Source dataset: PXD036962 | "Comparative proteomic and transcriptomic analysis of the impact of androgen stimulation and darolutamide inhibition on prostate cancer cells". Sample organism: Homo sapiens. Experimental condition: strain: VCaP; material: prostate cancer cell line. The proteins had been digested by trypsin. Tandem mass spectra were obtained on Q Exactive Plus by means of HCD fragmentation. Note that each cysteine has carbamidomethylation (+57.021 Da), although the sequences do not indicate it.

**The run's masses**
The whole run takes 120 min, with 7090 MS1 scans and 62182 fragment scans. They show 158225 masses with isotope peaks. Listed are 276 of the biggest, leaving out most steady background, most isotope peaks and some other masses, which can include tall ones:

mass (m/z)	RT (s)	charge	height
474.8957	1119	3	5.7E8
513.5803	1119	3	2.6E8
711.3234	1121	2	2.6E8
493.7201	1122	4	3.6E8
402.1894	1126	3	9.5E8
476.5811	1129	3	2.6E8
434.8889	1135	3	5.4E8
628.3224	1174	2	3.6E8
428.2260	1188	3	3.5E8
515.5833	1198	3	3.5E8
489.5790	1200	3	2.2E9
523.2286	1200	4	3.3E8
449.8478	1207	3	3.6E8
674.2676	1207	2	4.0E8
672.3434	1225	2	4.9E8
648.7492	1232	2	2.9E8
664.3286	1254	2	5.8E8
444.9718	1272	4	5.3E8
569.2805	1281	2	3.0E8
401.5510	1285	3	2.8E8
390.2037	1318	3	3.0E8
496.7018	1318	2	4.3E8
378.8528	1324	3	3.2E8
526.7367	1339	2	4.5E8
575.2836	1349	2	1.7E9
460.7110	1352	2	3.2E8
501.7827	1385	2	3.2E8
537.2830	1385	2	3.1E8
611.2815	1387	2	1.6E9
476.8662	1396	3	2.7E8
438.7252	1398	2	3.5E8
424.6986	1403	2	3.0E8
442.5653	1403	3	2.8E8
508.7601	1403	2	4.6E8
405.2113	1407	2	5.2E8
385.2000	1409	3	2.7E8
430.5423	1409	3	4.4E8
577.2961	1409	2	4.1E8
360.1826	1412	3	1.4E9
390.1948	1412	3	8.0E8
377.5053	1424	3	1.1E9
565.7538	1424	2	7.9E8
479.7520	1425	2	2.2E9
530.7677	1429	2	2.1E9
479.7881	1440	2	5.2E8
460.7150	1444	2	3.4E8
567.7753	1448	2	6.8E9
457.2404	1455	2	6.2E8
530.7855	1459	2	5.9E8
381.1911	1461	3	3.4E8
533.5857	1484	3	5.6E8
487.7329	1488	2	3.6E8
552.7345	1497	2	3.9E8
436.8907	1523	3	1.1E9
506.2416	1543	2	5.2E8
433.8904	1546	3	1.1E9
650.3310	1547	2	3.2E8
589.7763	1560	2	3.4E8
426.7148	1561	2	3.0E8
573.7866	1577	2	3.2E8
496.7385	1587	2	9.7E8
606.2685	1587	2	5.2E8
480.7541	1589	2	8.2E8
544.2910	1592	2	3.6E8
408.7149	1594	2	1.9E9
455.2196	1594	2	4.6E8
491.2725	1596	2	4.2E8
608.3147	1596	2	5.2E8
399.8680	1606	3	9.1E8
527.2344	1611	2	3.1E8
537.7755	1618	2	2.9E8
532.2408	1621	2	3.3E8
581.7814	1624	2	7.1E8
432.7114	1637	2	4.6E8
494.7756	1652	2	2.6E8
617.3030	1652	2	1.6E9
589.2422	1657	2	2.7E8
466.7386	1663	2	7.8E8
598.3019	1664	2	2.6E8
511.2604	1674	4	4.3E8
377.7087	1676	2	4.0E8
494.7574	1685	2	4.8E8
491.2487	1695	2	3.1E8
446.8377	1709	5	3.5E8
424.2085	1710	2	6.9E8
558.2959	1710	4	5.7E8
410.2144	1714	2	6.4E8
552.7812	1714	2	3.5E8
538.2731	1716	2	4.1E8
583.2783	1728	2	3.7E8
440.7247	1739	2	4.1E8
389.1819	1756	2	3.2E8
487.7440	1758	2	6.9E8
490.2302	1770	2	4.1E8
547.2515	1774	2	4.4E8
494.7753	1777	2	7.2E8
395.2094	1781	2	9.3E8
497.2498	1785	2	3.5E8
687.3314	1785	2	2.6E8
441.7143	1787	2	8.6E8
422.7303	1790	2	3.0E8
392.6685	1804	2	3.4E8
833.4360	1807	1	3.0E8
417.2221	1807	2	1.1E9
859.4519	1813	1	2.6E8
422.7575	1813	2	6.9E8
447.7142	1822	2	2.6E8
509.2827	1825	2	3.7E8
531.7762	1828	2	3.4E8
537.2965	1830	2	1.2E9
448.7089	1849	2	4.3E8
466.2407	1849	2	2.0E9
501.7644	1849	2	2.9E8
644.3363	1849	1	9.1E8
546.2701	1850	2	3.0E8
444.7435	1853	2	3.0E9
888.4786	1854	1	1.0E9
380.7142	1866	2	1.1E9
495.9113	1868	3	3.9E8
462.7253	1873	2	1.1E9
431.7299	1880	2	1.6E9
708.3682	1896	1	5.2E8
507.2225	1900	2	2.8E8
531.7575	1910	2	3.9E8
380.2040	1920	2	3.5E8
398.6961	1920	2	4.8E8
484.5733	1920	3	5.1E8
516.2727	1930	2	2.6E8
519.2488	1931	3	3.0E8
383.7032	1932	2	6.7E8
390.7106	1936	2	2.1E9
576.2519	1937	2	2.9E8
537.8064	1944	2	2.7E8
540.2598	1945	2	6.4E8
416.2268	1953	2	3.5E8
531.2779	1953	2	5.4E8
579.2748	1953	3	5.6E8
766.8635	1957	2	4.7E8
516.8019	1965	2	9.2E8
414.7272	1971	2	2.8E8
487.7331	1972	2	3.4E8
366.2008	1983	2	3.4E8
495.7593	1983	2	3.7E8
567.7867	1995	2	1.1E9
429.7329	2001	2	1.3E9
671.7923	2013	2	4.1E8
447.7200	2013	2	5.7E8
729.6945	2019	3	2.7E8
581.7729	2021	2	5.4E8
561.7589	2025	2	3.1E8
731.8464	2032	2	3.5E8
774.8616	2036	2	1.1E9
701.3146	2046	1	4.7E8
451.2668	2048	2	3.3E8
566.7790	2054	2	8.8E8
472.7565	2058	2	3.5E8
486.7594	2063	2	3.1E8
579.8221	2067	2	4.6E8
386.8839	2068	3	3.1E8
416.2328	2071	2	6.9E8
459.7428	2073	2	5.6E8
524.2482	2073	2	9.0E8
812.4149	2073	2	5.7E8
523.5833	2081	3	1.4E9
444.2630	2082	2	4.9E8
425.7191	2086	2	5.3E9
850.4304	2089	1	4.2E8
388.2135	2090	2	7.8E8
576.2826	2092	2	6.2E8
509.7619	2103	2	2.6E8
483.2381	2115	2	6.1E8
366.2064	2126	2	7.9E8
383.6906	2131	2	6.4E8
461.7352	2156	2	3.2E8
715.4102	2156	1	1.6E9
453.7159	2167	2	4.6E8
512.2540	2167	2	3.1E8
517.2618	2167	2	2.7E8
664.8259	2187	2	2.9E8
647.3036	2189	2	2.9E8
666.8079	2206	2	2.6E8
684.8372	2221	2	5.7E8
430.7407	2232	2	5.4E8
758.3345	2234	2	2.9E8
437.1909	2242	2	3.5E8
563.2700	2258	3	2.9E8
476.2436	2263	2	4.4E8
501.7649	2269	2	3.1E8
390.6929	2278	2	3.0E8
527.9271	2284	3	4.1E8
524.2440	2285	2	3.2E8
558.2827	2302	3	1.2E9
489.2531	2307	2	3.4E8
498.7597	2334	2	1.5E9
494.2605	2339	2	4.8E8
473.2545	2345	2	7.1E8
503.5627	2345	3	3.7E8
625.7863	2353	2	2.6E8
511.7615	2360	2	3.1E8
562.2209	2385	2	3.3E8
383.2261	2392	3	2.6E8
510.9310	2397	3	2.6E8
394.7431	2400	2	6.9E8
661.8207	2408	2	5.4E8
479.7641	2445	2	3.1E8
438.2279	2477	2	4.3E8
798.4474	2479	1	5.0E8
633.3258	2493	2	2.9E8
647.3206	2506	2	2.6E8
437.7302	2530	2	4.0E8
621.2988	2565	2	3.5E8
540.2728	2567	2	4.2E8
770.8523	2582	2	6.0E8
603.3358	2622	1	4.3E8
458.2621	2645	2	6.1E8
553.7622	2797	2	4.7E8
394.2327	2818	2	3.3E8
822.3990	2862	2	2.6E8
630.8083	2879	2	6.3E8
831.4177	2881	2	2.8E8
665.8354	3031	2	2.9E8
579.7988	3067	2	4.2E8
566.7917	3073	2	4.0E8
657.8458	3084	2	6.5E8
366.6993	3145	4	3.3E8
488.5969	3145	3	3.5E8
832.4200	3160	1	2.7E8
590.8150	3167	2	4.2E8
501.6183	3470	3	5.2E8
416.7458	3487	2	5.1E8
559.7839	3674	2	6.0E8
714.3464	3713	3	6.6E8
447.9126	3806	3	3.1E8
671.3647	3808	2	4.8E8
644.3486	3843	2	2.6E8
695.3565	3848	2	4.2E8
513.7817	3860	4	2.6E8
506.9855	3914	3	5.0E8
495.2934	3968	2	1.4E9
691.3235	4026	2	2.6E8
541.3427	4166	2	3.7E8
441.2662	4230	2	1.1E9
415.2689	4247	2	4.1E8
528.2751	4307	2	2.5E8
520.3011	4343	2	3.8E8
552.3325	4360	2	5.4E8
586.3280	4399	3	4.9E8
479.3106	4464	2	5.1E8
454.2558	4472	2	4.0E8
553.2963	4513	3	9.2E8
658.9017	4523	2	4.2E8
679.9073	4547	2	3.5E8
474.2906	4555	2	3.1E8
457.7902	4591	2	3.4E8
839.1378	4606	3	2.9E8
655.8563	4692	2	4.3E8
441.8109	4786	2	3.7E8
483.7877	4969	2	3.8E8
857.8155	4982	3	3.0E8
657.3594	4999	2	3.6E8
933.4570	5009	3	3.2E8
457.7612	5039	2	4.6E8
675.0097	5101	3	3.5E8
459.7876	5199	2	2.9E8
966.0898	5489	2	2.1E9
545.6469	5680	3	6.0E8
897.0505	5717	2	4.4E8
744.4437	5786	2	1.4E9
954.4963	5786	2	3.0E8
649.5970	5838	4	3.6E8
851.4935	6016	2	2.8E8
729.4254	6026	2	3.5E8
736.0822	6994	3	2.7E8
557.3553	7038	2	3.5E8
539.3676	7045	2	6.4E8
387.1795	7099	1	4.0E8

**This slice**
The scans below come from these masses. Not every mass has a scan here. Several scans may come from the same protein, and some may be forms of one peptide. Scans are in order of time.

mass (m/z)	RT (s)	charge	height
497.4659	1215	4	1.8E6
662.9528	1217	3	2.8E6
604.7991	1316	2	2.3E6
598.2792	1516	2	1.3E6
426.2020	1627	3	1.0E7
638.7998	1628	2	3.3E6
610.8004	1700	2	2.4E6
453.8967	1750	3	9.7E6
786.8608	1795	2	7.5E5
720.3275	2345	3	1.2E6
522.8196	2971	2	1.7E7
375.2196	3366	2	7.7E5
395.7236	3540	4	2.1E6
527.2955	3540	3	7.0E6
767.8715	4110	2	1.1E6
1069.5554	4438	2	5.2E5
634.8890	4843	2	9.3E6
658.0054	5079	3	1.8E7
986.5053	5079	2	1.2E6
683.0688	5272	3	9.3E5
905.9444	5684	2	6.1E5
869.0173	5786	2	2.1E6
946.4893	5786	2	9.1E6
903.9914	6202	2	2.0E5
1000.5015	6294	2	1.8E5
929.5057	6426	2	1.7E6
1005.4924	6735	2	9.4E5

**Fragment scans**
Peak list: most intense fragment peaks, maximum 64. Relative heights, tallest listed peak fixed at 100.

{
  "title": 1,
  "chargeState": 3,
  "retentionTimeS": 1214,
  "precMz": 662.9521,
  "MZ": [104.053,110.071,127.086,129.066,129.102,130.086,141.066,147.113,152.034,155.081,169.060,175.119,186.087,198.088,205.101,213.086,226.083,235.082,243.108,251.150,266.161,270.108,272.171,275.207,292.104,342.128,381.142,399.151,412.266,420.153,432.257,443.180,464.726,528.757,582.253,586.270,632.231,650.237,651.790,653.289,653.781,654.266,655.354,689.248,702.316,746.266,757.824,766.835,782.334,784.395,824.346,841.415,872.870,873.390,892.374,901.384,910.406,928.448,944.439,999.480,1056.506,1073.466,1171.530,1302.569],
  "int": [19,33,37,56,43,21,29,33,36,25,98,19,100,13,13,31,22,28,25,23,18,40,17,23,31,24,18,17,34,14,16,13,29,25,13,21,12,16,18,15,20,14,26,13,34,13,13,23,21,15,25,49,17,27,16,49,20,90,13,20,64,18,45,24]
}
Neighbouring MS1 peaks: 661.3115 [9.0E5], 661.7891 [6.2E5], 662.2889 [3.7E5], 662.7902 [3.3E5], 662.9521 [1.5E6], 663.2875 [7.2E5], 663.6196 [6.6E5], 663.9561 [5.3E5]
Labelled peaks:
- 147.113: y1 +K
- 275.207: y2 +K
- 412.266: y3 +H
- 655.354: y5 +NE
- 784.395: y6 +E
- 841.415: y7 +G
- 928.448: y8 +S
- 464.726: y8++
- 999.480: y9 +A
- 1056.506: y10 +G
- 528.757: y10++
- 1171.530: y11 +D
- 586.270: y11++
- 1302.569: y12 +M
- 651.790: y12++
- 702.316: y13++ +T
- 766.835: y14++ +E
- 824.346: y15++ +D
- 872.870: y16++ +P
- 582.253: y16+++
- 901.384: y17++ +G
- 186.087: b2 +GQ
- 243.108: b3 +G
- 129.102: y1-H2O
- 130.086: y1-NH3
- 757.824: y14-H2O++
- 892.374: y17-H2O++
- 169.060: b2-NH3
- 226.083: b3-NH3
- 127.086: int. GP-CO
- 129.066: int. GA
- 155.081: int. GP
- 213.086: int. PD
- 266.161: int. HK
- 270.108: int. GPD
- 342.128: int. PDE
- 399.151: int. GPDE
- 443.180: int. PDET
- 689.248: int. PDETMD
- 104.053: imm(M)
- 110.071: imm(H)
ID: GQGPDETMDGASGENEHKK, 99%
Protein: Inositol 1,4,5-trisphosphate-gated calcium channel ITPR1 (ITPR1, Q14643)

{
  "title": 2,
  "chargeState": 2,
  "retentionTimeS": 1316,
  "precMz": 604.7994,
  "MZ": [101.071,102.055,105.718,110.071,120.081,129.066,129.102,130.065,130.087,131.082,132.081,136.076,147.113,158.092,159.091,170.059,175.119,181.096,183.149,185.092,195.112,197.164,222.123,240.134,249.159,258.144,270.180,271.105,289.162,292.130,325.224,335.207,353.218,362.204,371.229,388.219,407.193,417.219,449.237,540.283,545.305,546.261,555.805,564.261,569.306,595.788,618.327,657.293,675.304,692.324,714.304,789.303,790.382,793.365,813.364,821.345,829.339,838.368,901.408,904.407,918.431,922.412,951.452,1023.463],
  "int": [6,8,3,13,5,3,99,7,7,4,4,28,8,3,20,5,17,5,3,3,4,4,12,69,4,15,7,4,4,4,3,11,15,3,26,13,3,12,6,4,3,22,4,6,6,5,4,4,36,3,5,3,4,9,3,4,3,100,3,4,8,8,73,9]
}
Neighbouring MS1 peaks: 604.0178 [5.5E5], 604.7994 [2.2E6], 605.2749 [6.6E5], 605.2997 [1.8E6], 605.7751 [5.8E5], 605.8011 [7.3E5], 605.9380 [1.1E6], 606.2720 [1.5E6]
Labelled peaks:
- 175.119: y1 +R
- 289.162: y2 +N
- 417.219: y3 +Q
- 546.261: y4 +E
- 675.304: y5 +E
- 838.368: y6 +Y
- 951.452: y7 +I
- 258.144: b2 +EK
- 371.229: b3 +I
- 158.092: y1-NH3
- 657.293: y5-H2O
- 821.345: y6-NH3
- 240.134: b2-H2O
- 353.218: b3-H2O
- 102.055: a1
- 595.788: precursor-H2O++
- 101.071: imm(Q)
- 136.076: imm(Y)
ID: EKIYEEQNR, 99%
Protein: Histone-lysine N-methyltransferase 2D (KMT2D, O14686)

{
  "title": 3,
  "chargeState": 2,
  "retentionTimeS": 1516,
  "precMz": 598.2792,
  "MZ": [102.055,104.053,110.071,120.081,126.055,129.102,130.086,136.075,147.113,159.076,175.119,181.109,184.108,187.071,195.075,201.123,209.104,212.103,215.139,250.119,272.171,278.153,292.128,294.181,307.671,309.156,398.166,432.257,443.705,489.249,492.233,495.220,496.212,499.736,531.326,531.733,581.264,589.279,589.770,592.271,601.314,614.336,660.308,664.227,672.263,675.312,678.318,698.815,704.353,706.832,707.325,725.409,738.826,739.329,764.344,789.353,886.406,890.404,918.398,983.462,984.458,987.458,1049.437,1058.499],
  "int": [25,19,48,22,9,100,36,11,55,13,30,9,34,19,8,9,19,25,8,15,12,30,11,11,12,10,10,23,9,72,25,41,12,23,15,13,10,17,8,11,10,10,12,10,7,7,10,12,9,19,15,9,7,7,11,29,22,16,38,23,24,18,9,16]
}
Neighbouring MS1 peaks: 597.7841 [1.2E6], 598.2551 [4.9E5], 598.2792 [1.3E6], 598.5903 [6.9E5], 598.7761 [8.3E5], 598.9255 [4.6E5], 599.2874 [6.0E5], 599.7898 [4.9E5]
Labelled peaks:
- 147.113: y1 +K
- 278.153: y2 +M
- 489.249: y4 +PN
- 675.312: y6 +AD
- 789.353: y7 +N
- 886.406: y8 +P
- 443.705: y8++
- 983.462: y9 +P
- 492.233: y9++
- 212.103: b2 +NP
- 309.156: b3 +P
- 129.102: y1-H2O
- 130.086: y1-NH3
- 195.075: b2-NH3
- 292.128: b3-NH3
- 184.108: a2
- 398.166: int. PNAD
- 495.220: int. PPNAD
- 592.271: int. PPPNAD
- 104.053: imm(M)
- 984.458: y9 M+1
ID: NPPPNADPNMK with an M+1 precursor, 85% / N[Deamidated]PPPNADPNMK, 5%
The 1 Da shift has two readings: isotope or deamidation.
Protein: Far upstream element-binding protein 1 (FUBP1, Q96AE4)

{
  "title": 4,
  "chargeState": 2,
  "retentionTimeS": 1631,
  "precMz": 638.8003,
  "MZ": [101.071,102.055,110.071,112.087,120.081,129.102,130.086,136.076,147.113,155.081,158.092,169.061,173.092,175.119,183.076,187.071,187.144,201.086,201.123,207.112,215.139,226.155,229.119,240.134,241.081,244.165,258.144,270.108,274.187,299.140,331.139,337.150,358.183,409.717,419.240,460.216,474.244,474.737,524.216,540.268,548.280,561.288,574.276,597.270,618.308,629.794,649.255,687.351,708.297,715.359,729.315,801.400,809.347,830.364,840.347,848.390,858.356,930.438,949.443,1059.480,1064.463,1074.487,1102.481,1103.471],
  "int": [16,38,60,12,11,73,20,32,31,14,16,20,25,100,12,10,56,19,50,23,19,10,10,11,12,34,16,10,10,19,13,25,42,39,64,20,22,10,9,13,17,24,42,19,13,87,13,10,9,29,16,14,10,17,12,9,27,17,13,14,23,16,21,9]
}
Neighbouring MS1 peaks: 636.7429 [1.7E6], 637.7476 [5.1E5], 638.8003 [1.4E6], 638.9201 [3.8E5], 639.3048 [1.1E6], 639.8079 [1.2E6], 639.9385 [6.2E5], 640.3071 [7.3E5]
Labelled peaks:
- 175.119: y1 +R
- 419.240: y3 +PF
- 548.280: y4 +E
- 409.717: y6++ +NR
- 474.244: y7++ +E
- 574.276: y9++ +AE
- 201.086: b2 +EA
- 729.315: b6
- 858.356: b7 +E
- 1102.481: b9 +PF
- 158.092: y1-NH3
- 687.351: y5-NH3
- 801.400: y6-NH3
- 930.438: y7-NH3
- 1059.480: y8-NH3
- 183.076: b2-H2O
- 840.347: b7-H2O
- 102.055: a1
- 173.092: a2
- 830.364: a7
- 1074.487: a9
- 629.794: precursor-H2O++
- 112.087: imm(R-NH3)
- 120.081: imm(F)
ID: EAEENREPFR, 99%
Protein: Phospholipid-transporting ATPase IC (ATP8B1, O43520)

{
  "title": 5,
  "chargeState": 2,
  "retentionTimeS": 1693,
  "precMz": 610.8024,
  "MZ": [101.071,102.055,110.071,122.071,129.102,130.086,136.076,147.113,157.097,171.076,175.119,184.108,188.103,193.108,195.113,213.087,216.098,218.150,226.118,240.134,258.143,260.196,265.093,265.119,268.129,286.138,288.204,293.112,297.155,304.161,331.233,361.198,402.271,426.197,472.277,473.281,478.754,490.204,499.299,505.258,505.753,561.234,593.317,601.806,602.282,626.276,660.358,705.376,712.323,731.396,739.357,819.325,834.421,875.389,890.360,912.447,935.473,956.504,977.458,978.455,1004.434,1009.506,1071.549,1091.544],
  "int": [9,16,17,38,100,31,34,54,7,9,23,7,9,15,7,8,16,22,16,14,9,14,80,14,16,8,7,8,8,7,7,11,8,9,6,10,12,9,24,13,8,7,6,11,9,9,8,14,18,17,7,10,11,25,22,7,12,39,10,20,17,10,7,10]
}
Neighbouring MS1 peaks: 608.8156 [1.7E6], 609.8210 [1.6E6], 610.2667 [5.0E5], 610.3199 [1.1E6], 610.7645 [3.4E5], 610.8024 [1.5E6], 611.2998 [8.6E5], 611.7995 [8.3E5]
Labelled peaks: none made
ID: unknown

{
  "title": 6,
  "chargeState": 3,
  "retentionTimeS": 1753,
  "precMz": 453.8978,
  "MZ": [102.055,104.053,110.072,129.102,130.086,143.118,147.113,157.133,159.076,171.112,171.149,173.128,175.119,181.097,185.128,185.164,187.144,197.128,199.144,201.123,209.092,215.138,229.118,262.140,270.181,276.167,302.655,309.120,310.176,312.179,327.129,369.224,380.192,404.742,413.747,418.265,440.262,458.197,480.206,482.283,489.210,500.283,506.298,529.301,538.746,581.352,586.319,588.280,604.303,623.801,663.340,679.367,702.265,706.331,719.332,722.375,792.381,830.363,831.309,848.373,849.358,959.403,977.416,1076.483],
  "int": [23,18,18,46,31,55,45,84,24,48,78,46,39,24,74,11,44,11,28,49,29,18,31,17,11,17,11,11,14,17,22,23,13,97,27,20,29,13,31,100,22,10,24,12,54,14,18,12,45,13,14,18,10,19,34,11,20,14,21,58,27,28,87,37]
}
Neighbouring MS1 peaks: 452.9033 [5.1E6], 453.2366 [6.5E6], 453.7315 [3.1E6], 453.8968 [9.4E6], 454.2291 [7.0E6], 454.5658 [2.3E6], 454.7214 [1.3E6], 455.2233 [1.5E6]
Labelled peaks:
- 147.113: y1 +K
- 262.140: y2 +D
- 604.303: y5 +GRE
- 302.655: y5++
- 719.332: y6 +D
- 848.373: y7 +E
- 977.416: y8 +E
- 489.210: y8++
- 1076.483: y9 +V
- 538.746: y9++
- 588.280: y10++ +V
- 623.801: y11++ +A
- 185.128: b2 +IA
- 129.102: y1-H2O
- 130.086: y1-NH3
- 830.363: y7-H2O
- 959.403: y8-H2O
- 480.206: y8-H2O++
- 157.133: a2
- 270.181: int. AVV
- 458.197: int. EDGR
- 102.055: imm(E)
ID: IAVVEEDGREDK, 99%
Protein: Liprin-alpha-2 (PPFIA2, O75334)

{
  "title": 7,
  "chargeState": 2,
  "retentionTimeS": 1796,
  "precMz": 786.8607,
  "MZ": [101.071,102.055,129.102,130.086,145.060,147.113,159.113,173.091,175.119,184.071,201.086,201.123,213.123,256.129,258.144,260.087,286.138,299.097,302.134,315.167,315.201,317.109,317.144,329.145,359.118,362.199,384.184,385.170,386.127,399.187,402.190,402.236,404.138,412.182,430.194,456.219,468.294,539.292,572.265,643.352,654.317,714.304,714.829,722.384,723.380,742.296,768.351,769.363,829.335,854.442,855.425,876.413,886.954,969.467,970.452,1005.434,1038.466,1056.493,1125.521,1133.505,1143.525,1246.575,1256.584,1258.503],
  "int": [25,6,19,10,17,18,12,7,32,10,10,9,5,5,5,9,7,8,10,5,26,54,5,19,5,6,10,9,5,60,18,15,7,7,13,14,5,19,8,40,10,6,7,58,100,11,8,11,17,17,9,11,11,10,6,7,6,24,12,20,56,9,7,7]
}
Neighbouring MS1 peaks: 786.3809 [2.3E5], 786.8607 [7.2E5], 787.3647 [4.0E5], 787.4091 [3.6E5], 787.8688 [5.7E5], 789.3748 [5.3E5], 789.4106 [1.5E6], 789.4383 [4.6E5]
Labelled peaks:
- 147.113: y1 +K
- 315.201: y3 +PA
- 402.236: y4 +S
- 539.292: y5 +H
- 654.317: y6 +D
- 854.442: y8 +SI
- 969.467: y9 +D
- 1056.493: y10 +S
- 1143.525: y11 +S
- 572.265: y11++
- 714.829: y14++ +GDI
- 145.060: b2 +GS
- 317.109: b4 +GD
- 430.194: b5 +I
- 1258.503: b13
- 129.102: y1-H2O
- 130.086: y1-NH3
- 201.123: y2-NH3
- 1038.466: y10-H2O
- 1125.521: y11-H2O
- 184.071: b3-H2O
- 299.097: b4-H2O
- 412.182: b5-H2O
- 256.129: int. SPA
- 260.087: int. SGD
- 286.138: int. GDI
ID: GSGDISSDSIDHSPAK, 99%
Protein: Histone-lysine N-methyltransferase SUV39H2 (SUV39H2, Q9H5I1)

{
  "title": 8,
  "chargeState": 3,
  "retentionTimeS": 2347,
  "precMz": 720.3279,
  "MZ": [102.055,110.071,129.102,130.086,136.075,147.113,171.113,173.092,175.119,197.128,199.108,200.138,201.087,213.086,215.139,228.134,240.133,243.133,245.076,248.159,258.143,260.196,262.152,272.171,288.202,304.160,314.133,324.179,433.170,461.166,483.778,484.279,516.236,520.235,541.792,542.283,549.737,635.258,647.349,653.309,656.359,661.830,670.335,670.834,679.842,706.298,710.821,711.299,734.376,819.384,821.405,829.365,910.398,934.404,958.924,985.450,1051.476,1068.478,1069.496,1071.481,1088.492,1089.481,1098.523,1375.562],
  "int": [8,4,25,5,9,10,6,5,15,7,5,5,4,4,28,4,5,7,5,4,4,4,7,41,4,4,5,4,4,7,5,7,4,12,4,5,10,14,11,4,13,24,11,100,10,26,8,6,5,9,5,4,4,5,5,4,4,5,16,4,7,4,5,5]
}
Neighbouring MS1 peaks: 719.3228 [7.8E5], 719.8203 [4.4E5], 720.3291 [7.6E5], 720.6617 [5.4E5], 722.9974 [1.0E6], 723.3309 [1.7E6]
Labelled peaks:
- 175.119: y1 +R
- 262.152: y2 +S
- 520.235: y4 +EE
- 635.258: y5 +D
- 706.298: y6 +A
- 819.384: y7 +I
- 934.404: y8 +D
- 516.236: y9++ +P
- 1088.492: y10 +G
- 1375.562: y13 +GDD
- 910.398: y17++
- 958.924: y18++ +P
- 243.133: b2 +EL
- 1071.481: b10
- 102.055: a1
- 215.139: a2
ID: ELPTSQKGDDGPDIADEESR, 99%
Protein: Histone-lysine N-methyltransferase 2D (KMT2D, O14686)

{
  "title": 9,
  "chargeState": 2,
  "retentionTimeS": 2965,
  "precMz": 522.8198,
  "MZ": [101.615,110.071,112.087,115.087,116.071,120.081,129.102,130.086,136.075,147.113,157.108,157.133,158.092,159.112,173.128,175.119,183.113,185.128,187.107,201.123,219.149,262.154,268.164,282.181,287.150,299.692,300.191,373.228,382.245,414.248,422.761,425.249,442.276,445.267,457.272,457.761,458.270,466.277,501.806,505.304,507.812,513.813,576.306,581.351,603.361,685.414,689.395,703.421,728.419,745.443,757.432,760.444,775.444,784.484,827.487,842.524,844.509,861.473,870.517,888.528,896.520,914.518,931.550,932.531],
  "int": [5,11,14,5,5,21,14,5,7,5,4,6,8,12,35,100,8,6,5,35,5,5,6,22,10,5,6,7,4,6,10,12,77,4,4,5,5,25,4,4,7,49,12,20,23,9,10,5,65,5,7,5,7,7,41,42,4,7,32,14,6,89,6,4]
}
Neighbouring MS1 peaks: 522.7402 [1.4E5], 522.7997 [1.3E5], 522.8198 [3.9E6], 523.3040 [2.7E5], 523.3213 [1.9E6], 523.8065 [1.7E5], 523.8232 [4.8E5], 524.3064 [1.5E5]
Labelled peaks:
- 175.119: y1 +R
- 442.276: y4 +PGL
- 299.692: y5++ +R
- 745.443: y6 +F
- 373.228: y6++
- 844.509: y7 +V
- 422.761: y7++
- 931.550: y8 +S
- 466.277: y8++
- 201.123: b2 +IS
- 300.191: b3 +V
- 603.361: b5 +FR
- 757.432: b7 +PG
- 870.517: b8 +L
- 157.108: y1-H2O
- 158.092: y1-NH3
- 425.249: y4-NH3
- 581.351: y5-NH3
- 728.419: y6-NH3
- 827.487: y7-NH3
- 414.248: y7-NH3++
- 914.518: y8-NH3
- 457.272: y8-H2O++
- 457.761: y8-NH3++
- 183.113: b2-H2O
- 282.181: b3-H2O
- 173.128: a2
- 842.524: a8
- 513.813: precursor-H2O++
- 159.112: int. SV-CO
- 187.107: int. SV
- 268.164: int. PGL
- 112.087: imm(R-NH3)
- 120.081: imm(F)
ID: ISVFRPGLR, 99%
Protein: Single-stranded DNA-binding protein, mitochondrial (SSBP1, Q04837)

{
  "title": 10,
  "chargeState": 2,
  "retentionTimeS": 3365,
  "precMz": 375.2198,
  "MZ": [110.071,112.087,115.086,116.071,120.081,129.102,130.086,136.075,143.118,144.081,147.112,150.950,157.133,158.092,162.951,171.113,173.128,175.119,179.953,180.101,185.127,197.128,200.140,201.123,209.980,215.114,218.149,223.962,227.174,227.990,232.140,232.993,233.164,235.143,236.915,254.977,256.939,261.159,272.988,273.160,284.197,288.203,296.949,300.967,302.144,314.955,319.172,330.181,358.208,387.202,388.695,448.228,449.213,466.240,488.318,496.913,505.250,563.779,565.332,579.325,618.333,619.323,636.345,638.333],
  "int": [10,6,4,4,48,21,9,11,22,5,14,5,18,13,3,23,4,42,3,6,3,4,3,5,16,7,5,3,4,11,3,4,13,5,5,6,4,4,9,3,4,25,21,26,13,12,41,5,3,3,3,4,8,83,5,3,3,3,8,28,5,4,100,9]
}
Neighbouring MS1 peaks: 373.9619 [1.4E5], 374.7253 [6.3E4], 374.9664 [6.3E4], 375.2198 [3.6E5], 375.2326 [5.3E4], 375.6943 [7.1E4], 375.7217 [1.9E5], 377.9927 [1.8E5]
Labelled peaks:
- 175.119: y1 +R
- 232.140: y2 +G
- 319.172: y3 +S
- 466.240: y4 +F
- 579.325: y5 +L
- 636.345: y6 +G
- 171.113: b2 +LG
- 284.197: b3 +L
- 158.092: y1-NH3
- 215.114: y2-NH3
- 302.144: y3-NH3
- 448.228: y4-H2O
- 449.213: y4-NH3
- 618.333: y6-H2O
- 619.323: y6-NH3
- 143.118: a2
- 233.164: int. LF-CO
- 261.159: int. LF
- 112.087: imm(R-NH3)
- 120.081: imm(F)
ID: LGLFSGR, 99%
Protein: Integrator complex subunit 5 (INTS5, Q6P9B9)

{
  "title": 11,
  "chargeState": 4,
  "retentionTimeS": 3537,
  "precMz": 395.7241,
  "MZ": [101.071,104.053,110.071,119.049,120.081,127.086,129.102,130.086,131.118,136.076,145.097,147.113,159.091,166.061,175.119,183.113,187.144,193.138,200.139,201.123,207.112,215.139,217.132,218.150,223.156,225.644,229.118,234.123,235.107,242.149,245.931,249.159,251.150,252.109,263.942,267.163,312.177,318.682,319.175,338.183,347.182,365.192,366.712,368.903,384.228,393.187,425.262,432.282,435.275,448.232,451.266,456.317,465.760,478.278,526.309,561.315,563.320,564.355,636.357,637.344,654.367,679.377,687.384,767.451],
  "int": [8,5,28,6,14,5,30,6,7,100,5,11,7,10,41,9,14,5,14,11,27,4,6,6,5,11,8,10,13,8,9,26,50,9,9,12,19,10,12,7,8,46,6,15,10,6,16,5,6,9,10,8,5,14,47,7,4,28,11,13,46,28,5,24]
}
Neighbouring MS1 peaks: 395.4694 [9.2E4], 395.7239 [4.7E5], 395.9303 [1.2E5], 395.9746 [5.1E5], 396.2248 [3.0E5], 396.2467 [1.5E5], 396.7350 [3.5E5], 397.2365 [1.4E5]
Labelled peaks:
- 175.119: y1 +R
- 312.177: y2 +H
- 425.262: y3 +L
- 526.309: y4 +T
- 654.367: y5 +Q
- 767.451: y6 +L
- 384.228: y6++
- 465.760: y7++ +Y
- 251.150: b2 +IH
- 365.192: b3 +N
- 478.278: b4 +L
- 636.357: y5-H2O
- 637.344: y5-NH3
- 318.682: y5-H2O++
- 319.175: y5-NH3++
- 347.182: b3-H2O
- 561.315: b5-H2O
- 223.156: a2
- 187.144: int. LT-CO
- 207.112: int. AY-CO
- 215.139: int. LT
- 235.107: int. AY
- 242.149: int. LQ
- 252.109: int. HN
- 101.071: imm(Q)
- 110.071: imm(H)
- 136.076: imm(Y)
ID: IHNLTAYLQTLHR, 99%
Protein: Vacuolar protein sorting-associated protein 11 homolog (VPS11, Q9H270)

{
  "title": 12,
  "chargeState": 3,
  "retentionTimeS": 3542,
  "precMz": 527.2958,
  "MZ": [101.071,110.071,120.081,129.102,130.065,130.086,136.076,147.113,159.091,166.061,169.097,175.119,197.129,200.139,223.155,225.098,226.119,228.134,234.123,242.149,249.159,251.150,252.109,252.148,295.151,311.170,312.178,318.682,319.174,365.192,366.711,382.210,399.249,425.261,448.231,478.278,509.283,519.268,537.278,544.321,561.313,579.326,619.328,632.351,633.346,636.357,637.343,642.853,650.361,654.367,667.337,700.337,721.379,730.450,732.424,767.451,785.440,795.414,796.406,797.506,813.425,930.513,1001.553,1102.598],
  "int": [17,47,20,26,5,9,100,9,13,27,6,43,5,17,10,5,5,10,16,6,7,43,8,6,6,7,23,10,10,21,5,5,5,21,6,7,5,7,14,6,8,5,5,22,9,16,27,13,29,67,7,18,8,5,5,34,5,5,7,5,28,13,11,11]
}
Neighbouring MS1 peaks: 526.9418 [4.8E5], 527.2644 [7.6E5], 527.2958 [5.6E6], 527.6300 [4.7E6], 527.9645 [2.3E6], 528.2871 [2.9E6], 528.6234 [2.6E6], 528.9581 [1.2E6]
Same neutral mass as scan 11, in a different charge state and at about the same time. Shared peaks include scan 11's b2, b3, b4, y1, y2, y3, y5 and y6.
Labelled peaks:
- 175.119: y1 +R
- 312.178: y2 +H
- 425.261: y3 +L
- 654.367: y5 +QT
- 767.451: y6 +L
- 930.513: y7 +Y
- 1001.553: y8 +A
- 1102.598: y9 +T
- 251.150: b2 +IH
- 365.192: b3 +N
- 478.278: b4 +L
- 579.326: b5 +T
- 650.361: b6 +A
- 813.425: b7 +Y
- 295.151: y2-NH3
- 509.283: y4-NH3
- 636.357: y5-H2O
- 637.343: y5-NH3
- 318.682: y5-H2O++
- 319.174: y5-NH3++
- 561.313: b5-H2O
- 632.351: b6-H2O
- 795.414: b7-H2O
- 223.155: a2
- 200.139: int. NL-CO
- 228.134: int. NL
- 242.149: int. LQ
- 252.109: int. HN
- 101.071: imm(Q)
- 110.071: imm(H)
- 136.076: imm(Y)
ID: IHNLTAYLQTLHR, 99%
Protein: Vacuolar protein sorting-associated protein 11 homolog (VPS11, Q9H270)

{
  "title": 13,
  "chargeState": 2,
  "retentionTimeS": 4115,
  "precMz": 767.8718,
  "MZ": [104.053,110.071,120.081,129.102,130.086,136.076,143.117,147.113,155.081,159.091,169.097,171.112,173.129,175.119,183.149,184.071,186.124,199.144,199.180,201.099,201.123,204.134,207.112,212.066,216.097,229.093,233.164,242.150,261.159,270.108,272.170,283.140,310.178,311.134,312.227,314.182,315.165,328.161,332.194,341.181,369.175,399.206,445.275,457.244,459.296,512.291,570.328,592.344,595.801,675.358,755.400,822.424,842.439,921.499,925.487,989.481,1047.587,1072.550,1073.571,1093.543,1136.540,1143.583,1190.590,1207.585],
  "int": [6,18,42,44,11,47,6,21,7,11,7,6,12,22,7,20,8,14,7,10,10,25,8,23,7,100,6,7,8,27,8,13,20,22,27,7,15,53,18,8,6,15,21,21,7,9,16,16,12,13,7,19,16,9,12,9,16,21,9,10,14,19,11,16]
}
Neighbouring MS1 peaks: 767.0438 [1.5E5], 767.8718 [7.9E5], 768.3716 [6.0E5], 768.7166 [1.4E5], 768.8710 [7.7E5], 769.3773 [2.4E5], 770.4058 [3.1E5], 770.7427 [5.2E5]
Labelled peaks:
- 147.113: y1 +K
- 204.134: y2 +G
- 332.194: y3 +Q
- 445.275: y4 +L
- 592.344: y5 +F
- 755.400: y6 +Y
- 842.439: y7 +S
- 989.481: y8 +M[Oxidation]
- 1136.540: y9 +F
- 1207.585: y10 +A
- 229.093: b2 +NN
- 328.161: b3 +V
- 129.102: y1-H2O
- 130.086: y1-NH3
- 186.124: y2-H2O
- 314.182: y3-H2O
- 315.165: y3-NH3
- 1072.550: y9-CH4SO
- 1143.583: y10-CH4SO
- 212.066: b2-NH3
- 311.134: b3-NH3
- 201.099: a2
- 143.117: int. VA-CO
- 171.112: int. VA
- 233.164: int. FL-CO
- 242.150: int. LQ
- 261.159: int. FL
- 104.053: imm(M)
- 120.081: imm(F)
- 136.076: imm(Y)
ID: NNVAFM[Oxidation]SYFLQGK, 99%
Protein: Coatomer subunit beta' (COPB2, P35606)

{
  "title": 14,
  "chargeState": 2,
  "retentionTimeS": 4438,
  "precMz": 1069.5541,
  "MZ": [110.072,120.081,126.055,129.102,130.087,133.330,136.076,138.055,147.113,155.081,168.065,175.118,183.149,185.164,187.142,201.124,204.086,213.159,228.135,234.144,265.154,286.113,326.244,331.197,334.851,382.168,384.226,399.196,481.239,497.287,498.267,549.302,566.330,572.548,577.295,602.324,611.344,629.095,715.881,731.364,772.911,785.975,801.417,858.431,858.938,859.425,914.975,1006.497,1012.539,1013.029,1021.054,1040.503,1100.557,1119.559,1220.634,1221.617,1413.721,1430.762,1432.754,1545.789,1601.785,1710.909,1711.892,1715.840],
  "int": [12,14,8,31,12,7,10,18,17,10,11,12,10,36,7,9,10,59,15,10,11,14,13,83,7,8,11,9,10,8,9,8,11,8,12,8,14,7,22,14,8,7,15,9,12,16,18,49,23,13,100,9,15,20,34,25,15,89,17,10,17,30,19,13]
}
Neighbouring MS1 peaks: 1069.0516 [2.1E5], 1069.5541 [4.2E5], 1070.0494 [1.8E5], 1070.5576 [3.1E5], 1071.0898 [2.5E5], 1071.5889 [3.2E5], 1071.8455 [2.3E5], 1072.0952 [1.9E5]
Labelled peaks: none made
ID: no confident match

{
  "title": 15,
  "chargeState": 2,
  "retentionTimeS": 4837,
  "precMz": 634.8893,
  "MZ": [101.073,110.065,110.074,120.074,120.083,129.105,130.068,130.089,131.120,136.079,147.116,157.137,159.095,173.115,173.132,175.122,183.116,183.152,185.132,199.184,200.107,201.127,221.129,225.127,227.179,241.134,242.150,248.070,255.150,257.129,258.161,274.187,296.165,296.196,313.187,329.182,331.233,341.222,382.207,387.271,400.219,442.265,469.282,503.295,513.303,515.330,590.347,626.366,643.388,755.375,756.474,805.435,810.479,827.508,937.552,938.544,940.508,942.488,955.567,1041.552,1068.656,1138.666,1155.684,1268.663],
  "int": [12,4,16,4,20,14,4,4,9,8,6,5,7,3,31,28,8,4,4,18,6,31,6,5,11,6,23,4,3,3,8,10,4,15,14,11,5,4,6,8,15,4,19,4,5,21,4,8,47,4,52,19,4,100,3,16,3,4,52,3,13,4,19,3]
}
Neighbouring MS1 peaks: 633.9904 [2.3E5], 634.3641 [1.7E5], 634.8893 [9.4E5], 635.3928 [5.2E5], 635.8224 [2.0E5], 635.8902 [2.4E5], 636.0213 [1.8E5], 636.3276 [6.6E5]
Labelled peaks:
- 274.187: y2 +VR
- 387.271: y3 +L
- 515.330: y4 +Q
- 643.388: y5 +Q
- 756.474: y6 +I
- 827.508: y7 +A
- 955.567: y8 +Q
- 1068.656: y9 +L
- 1155.684: y10 +S
- 442.265: b4
- 513.303: b5 +A
- 810.479: y7-NH3
- 938.544: y8-NH3
- 1138.666: y10-NH3
- 296.196: b3-H2O
- 242.150: int. LQ
- 313.187: int. LQA
- 329.182: int. SLQ
- 400.219: int. SLQA
ID: ISLQAIQQLVR, 99%
Protein: Nuclear pore complex protein Nup155 (NUP155, O75694)

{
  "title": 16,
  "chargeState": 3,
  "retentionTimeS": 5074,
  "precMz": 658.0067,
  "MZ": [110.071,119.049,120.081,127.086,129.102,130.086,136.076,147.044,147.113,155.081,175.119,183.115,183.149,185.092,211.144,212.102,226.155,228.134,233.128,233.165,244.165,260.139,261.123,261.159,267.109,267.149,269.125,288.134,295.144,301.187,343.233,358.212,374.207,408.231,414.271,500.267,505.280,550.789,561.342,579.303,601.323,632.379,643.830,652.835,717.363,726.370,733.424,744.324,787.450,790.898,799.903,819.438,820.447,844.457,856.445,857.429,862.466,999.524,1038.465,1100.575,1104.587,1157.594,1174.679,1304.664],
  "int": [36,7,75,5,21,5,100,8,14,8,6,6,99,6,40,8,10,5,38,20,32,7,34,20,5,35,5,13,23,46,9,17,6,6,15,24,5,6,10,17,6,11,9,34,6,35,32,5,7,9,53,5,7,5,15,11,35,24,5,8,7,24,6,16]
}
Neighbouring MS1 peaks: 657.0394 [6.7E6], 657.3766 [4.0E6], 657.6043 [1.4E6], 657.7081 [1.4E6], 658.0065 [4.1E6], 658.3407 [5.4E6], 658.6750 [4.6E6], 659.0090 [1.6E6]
Labelled peaks:
- 147.113: y1 +K
- 244.165: y2 +P
- 301.187: y3 +G
- 414.271: y4 +L
- 561.342: y5 +F
- 632.379: y6 +A
- 733.424: y7 +T
- 862.466: y8 +E
- 999.524: y9 +H
- 500.267: y9++
- 1100.575: y10 +T
- 550.789: y10++
- 1157.594: y11 +G
- 579.303: y11++
- 1304.664: y12 +F
- 652.835: y12++
- 726.370: y13++ +F
- 799.903: y14++ +F
- 856.445: y15++ +I
- 261.123: b2 +YP
- 374.207: b3 +I
- 129.102: y1-H2O
- 130.086: y1-NH3
- 226.155: y2-H2O
- 358.212: y7-H2O++
- 844.457: y8-H2O
- 643.830: y12-H2O++
- 717.363: y13-H2O++
- 790.898: y14-H2O++
- 233.128: a2
- 127.086: int. GP-CO
- 155.081: int. GP
- 183.149: int. PI-CO
- 211.144: int. PI
- 233.165: int. IF-CO
- 261.159: int. IF
- 267.109: int. HE
- 267.149: int. FF-CO
- 295.144: int. FF
- 408.231: int. IFF
- 505.280: int. PIFF
- 110.071: imm(H)
- 120.081: imm(F)
- 136.076: imm(Y)
ID: YPIFFFGTHETAFLGPK, 99%
Protein: Hepatoma-derived growth factor-related protein 3 (HDGFL3, Q9Y3E1) (or a close relative)

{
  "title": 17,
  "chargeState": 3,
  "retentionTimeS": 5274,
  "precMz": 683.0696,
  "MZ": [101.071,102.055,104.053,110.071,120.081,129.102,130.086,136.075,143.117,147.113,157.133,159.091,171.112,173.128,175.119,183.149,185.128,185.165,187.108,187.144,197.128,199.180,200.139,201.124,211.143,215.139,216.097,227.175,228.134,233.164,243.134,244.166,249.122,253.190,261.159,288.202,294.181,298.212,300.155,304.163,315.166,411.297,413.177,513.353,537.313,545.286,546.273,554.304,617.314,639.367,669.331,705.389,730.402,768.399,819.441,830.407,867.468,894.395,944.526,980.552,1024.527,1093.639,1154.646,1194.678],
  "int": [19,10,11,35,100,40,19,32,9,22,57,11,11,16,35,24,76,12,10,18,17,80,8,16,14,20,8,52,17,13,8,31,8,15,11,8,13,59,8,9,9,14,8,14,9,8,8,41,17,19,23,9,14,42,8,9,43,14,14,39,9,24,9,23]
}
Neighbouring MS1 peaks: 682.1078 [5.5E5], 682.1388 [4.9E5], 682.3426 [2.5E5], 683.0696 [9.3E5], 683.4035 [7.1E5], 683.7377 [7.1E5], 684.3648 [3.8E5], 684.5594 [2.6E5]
Labelled peaks:
- 175.119: y1 +R
- 304.163: y2 +E
- 554.304: y4 +HI
- 669.331: y5 +D
- 768.399: y6 +V
- 867.468: y7 +V
- 980.552: y8 +L
- 1093.639: y9 +L
- 1194.678: y10 +T
- 705.389: y12++ +SQ
- 185.128: b2 +AL
- 298.212: b3 +L
- 411.297: b4 +L
- 157.133: a2
- 315.166: int. LNS
- 101.071: imm(Q)
- 102.055: imm(E)
- 110.071: imm(H)
ID: ALLLLNSQTLLVVDHIER, 99%
Protein: Dermatan-sulfate epimerase-like protein (DSEL, Q8IZU8)

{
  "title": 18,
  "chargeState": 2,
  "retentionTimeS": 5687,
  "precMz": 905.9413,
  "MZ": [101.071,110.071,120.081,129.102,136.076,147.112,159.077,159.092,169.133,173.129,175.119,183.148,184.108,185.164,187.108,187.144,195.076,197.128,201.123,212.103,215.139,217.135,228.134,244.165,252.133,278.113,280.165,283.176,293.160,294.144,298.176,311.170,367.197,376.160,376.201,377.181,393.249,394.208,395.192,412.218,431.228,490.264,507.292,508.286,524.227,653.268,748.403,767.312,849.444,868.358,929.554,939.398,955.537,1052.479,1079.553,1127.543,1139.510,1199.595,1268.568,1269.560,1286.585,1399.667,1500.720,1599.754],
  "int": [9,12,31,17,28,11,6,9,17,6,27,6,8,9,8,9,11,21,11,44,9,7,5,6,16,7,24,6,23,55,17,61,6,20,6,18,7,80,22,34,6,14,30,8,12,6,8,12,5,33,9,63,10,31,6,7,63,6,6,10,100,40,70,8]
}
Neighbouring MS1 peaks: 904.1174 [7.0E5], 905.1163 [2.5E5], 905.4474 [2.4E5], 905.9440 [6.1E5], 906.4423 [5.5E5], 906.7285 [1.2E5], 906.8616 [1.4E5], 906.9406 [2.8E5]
Labelled peaks:
- 175.119: y1 +R
- 524.227: y3 +MW[Dioxidation]
- 653.268: y4 +E
- 767.312: y5 +N
- 868.358: y6 +T
- 939.398: y7 +A
- 1052.479: y8 +L
- 1139.510: y9 +S
- 1286.585: y10 +F
- 1399.667: y11 +I
- 1500.720: y12 +T
- 212.103: b2 +NP
- 311.170: b3 +V
- 412.218: b4 +T
- 376.160: y2-NH3
- 1268.568: y10-H2O
- 1269.560: y10-NH3
- 195.076: b2-NH3
- 293.160: b3-H2O
- 294.144: b3-NH3
- 394.208: b4-H2O
- 395.192: b4-NH3
- 507.292: b5-H2O
- 184.108: a2
- 283.176: a3
- 169.133: int. PV-CO
- 173.129: int. VT-CO
- 187.144: int. TI-CO
- 197.128: int. PV
- 201.123: int. VT
- 215.139: int. TI
- 280.165: int. PVT-H2O
- 298.176: int. PVT
- 120.081: imm(F)
- 159.092: imm(W)
ID: NPVTIFSLATNEMW[Dioxidation]R, 85%
Protein: Single-stranded DNA-binding protein, mitochondrial (SSBP1, Q04837)

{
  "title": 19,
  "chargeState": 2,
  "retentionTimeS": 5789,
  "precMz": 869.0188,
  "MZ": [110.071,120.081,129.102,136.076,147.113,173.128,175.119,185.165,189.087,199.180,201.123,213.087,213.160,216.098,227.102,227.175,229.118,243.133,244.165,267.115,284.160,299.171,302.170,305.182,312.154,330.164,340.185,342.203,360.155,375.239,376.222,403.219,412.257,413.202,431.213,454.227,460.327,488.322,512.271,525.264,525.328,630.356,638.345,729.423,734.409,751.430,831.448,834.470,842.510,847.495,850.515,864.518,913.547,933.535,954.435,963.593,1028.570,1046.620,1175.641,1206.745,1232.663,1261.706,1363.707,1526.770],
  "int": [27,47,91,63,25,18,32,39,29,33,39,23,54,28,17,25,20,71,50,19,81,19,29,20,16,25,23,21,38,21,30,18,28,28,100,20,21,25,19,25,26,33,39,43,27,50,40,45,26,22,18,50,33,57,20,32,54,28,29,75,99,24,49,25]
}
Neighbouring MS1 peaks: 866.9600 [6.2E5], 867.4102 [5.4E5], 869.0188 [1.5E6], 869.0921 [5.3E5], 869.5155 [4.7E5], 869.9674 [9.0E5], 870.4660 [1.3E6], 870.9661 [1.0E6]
Labelled peaks: none made
ID: no peptide assigned
Some peaks fit a peptide that may have been co-isolated: LVYMGFDALVAEAALR (2+, m/z 869.96): y1 175.119, b2 213.160, b3 376.222, y6 630.356, y7 729.423, y8 842.510, y9 913.547, y10 1028.570, y11 1175.641, y12 1232.663, y13 1363.707, y14 1526.770

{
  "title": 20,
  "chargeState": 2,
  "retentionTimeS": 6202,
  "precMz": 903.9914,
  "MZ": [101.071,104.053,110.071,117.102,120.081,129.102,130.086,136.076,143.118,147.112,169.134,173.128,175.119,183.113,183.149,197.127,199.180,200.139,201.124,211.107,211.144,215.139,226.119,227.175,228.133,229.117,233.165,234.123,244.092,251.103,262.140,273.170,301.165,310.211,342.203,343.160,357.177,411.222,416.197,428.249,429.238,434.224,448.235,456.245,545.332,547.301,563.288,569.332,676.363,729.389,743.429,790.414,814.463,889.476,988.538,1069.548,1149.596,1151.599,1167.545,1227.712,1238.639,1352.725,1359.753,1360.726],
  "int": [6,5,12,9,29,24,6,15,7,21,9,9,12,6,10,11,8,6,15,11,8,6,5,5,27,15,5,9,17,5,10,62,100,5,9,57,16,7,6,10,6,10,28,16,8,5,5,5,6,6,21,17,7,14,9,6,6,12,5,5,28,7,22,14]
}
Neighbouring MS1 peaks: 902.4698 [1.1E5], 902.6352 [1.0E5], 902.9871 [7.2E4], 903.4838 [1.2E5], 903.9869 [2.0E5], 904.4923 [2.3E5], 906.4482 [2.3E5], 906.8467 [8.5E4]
Labelled peaks:
- 147.112: y1 +K
- 262.140: y2 +D
- 545.332: y5 +GLI
- 676.363: y6 +M
- 790.414: y7 +N
- 889.476: y8 +V
- 988.538: y9 +V
- 1151.599: y10 +Y
- 1238.639: y11 +S
- 228.133: b2 +VQ
- 343.160: b3 +D
- 456.245: b4 +L
- 569.332: b5 +I
- 129.102: y1-H2O
- 130.086: y1-NH3
- 211.107: b2-NH3
- 200.139: a2
- 428.249: a4
- 342.203: int. DLI
- 357.177: int. QDL
- 416.197: int. NMGL
- 101.071: imm(Q)
- 104.053: imm(M)
- 136.076: imm(Y)
ID: VQDLISYVVNMGLIDK, 99%
Protein: S phase cyclin A-associated protein in the endoplasmic reticulum (SCAPER, Q9BY12)

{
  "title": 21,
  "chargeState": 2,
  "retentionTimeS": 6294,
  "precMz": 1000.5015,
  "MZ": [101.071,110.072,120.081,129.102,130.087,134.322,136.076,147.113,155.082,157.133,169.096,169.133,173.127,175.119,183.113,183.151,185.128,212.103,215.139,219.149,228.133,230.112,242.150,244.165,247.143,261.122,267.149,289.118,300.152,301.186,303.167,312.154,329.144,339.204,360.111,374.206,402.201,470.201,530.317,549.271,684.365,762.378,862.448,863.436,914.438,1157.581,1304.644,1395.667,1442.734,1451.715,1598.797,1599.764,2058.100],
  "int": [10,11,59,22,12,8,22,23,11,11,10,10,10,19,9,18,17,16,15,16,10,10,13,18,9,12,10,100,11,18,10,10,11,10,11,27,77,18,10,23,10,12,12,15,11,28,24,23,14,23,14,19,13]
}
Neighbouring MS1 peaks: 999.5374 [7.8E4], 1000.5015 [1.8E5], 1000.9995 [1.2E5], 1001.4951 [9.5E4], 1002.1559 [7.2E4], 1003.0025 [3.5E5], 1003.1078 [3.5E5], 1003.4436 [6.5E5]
Against scan 16, the neutral mass is about 27.99 Da heavier. The peaks in common include scan 16's y1, y2, y3 and y11. Moved by the same mass: scan 16's b2 to 289.118, b3 to 402.201.
Labelled peaks:
- 147.113: y1 +K
- 244.165: y2 +P
- 301.186: y3 +G
- 1157.581: y11
- 1451.715: y13 +FF
- 1598.797: y14 +F
- 289.118: b2 +[Formyl]-YP
- 402.201: b3 +I
- 549.271: b4 +F
- 129.102: y1-H2O
- 130.087: y1-NH3
- 261.122: a2
- 374.206: a3
- 155.082: int. GP
- 110.072: imm(H)
- 120.081: imm(F)
- 136.076: imm(Y)
ID: [Formyl]-YPIFFFGTHETAFLGPK, 85%
Protein: Hepatoma-derived growth factor-related protein 3 (HDGFL3, Q9Y3E1) (or a close relative)

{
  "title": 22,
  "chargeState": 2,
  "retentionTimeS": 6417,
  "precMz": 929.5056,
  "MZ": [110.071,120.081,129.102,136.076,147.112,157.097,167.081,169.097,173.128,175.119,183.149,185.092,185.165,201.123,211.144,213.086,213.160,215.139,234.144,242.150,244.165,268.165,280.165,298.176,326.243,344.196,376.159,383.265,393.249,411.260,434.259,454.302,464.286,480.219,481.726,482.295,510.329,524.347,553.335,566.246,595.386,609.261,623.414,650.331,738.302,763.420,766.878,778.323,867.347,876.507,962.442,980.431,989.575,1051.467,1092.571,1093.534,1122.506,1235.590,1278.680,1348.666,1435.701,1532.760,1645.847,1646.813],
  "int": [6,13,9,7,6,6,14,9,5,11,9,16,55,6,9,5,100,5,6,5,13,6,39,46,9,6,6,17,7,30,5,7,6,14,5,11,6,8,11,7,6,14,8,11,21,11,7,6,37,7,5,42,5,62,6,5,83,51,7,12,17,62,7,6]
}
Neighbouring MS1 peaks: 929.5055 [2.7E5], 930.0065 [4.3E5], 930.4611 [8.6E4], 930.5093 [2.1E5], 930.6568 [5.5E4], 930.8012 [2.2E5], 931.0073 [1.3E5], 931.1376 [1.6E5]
Labelled peaks: none made
ID: none found
Some peaks fit a peptide that may have been co-isolated: GHWANPDLASSLQYEMLLLTDSISK (3+, m/z 930.47): y1 147.112, y2 234.144, y4 434.259, b5 566.246, y6 650.331, y7 763.420, b7 778.323, y8 876.507, b9 962.442

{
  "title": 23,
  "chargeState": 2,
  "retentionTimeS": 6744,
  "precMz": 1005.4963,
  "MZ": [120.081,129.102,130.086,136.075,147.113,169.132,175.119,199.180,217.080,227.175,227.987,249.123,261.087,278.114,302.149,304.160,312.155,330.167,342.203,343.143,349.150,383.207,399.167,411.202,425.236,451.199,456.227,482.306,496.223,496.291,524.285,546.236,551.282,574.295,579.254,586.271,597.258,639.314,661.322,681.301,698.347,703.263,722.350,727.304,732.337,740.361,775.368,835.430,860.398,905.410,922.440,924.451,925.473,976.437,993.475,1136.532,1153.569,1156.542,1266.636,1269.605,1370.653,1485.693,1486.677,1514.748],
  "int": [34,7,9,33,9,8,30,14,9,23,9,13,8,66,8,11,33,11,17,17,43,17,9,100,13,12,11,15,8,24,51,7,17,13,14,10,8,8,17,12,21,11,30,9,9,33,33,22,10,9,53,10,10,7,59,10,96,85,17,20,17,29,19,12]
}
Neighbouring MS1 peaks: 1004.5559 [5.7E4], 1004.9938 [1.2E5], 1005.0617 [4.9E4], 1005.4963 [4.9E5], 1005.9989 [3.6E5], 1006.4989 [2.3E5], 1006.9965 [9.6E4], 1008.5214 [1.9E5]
Labelled peaks:
- 147.113: y1 +K
- 551.282: y4 +EQF
- 698.347: y5 +F
- 925.473: y7 +NL
- 1153.569: y9 +PM
- 1266.636: y10 +I
- 1514.748: y12 +TF
- 278.114: b2 +YN
- 349.150: b3 +A
- 496.223: b4 +F
- 597.258: b5 +T
- 129.102: y1-H2O
- 130.086: y1-NH3
- 1136.532: y9-NH3
- 261.087: b2-NH3
- 579.254: b5-H2O
- 727.304: b6-NH3
- 343.143: int. PMN
- 456.227: int. IPMN
- 732.337: int. PMNLFE
- 120.081: imm(F)
- 136.075: imm(Y)
ID: YNAFTFIPMNLFEQFK, 99%
Protein: Phospholipid-transporting ATPase IC (ATP8B1, O43520)

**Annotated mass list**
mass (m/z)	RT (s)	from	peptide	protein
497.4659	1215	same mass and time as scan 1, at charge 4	GQGPDETMDGASGENEHKK	ITPR1
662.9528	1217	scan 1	GQGPDETMDGASGENEHKK	ITPR1
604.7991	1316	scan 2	EKIYEEQNR	KMT2D
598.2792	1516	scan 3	NPPPNADPNMK with an M+1 precursor	FUBP1
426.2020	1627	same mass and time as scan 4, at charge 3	EAEENREPFR	ATP8B1
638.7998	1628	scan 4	EAEENREPFR	ATP8B1
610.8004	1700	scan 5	unassigned	-
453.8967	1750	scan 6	IAVVEEDGREDK	PPFIA2
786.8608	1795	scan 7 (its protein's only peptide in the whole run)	GSGDISSDSIDHSPAK	SUV39H2 (rests on one peptide)
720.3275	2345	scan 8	ELPTSQKGDDGPDIADEESR	KMT2D
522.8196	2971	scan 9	ISVFRPGLR	SSBP1
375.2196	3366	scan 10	LGLFSGR	INTS5
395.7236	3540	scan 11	IHNLTAYLQTLHR	VPS11
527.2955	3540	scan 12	IHNLTAYLQTLHR	VPS11
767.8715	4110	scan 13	NNVAFM[Oxidation]SYFLQGK	COPB2
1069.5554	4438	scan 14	unassigned	-
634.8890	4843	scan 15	ISLQAIQQLVR	NUP155
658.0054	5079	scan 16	YPIFFFGTHETAFLGPK	HDGFL3 (or a close relative)
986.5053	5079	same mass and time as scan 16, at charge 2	YPIFFFGTHETAFLGPK	HDGFL3 (or a close relative)
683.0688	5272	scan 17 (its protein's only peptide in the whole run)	ALLLLNSQTLLVVDHIER	DSEL (rests on one peptide)
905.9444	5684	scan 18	NPVTIFSLATNEMW[Dioxidation]R	SSBP1
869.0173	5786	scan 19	unassigned	-
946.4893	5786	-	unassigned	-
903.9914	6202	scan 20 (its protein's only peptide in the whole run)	VQDLISYVVNMGLIDK	SCAPER (rests on one peptide)
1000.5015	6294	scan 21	[Formyl]-YPIFFFGTHETAFLGPK	HDGFL3 (or a close relative)
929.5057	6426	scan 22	unassigned	-
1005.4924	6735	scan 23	YNAFTFIPMNLFEQFK	ATP8B1

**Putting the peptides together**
- Scans 2 and 8: 2 peptides of Histone-lysine N-methyltransferase 2D (KMT2D, O14686). These scans cover residues 1816-1835 and 5440-5448 of its 5537 residues.
- Scans 4 and 23: 2 peptides of Phospholipid-transporting ATPase IC (ATP8B1, O43520). These scans cover residues 50-59 and 102-117 of its 1251 residues.
- Scans 9 and 18: 2 peptides of Single-stranded DNA-binding protein, mitochondrial (SSBP1, Q04837). These scans cover residues 52-66 and 87-95 of its 148 residues.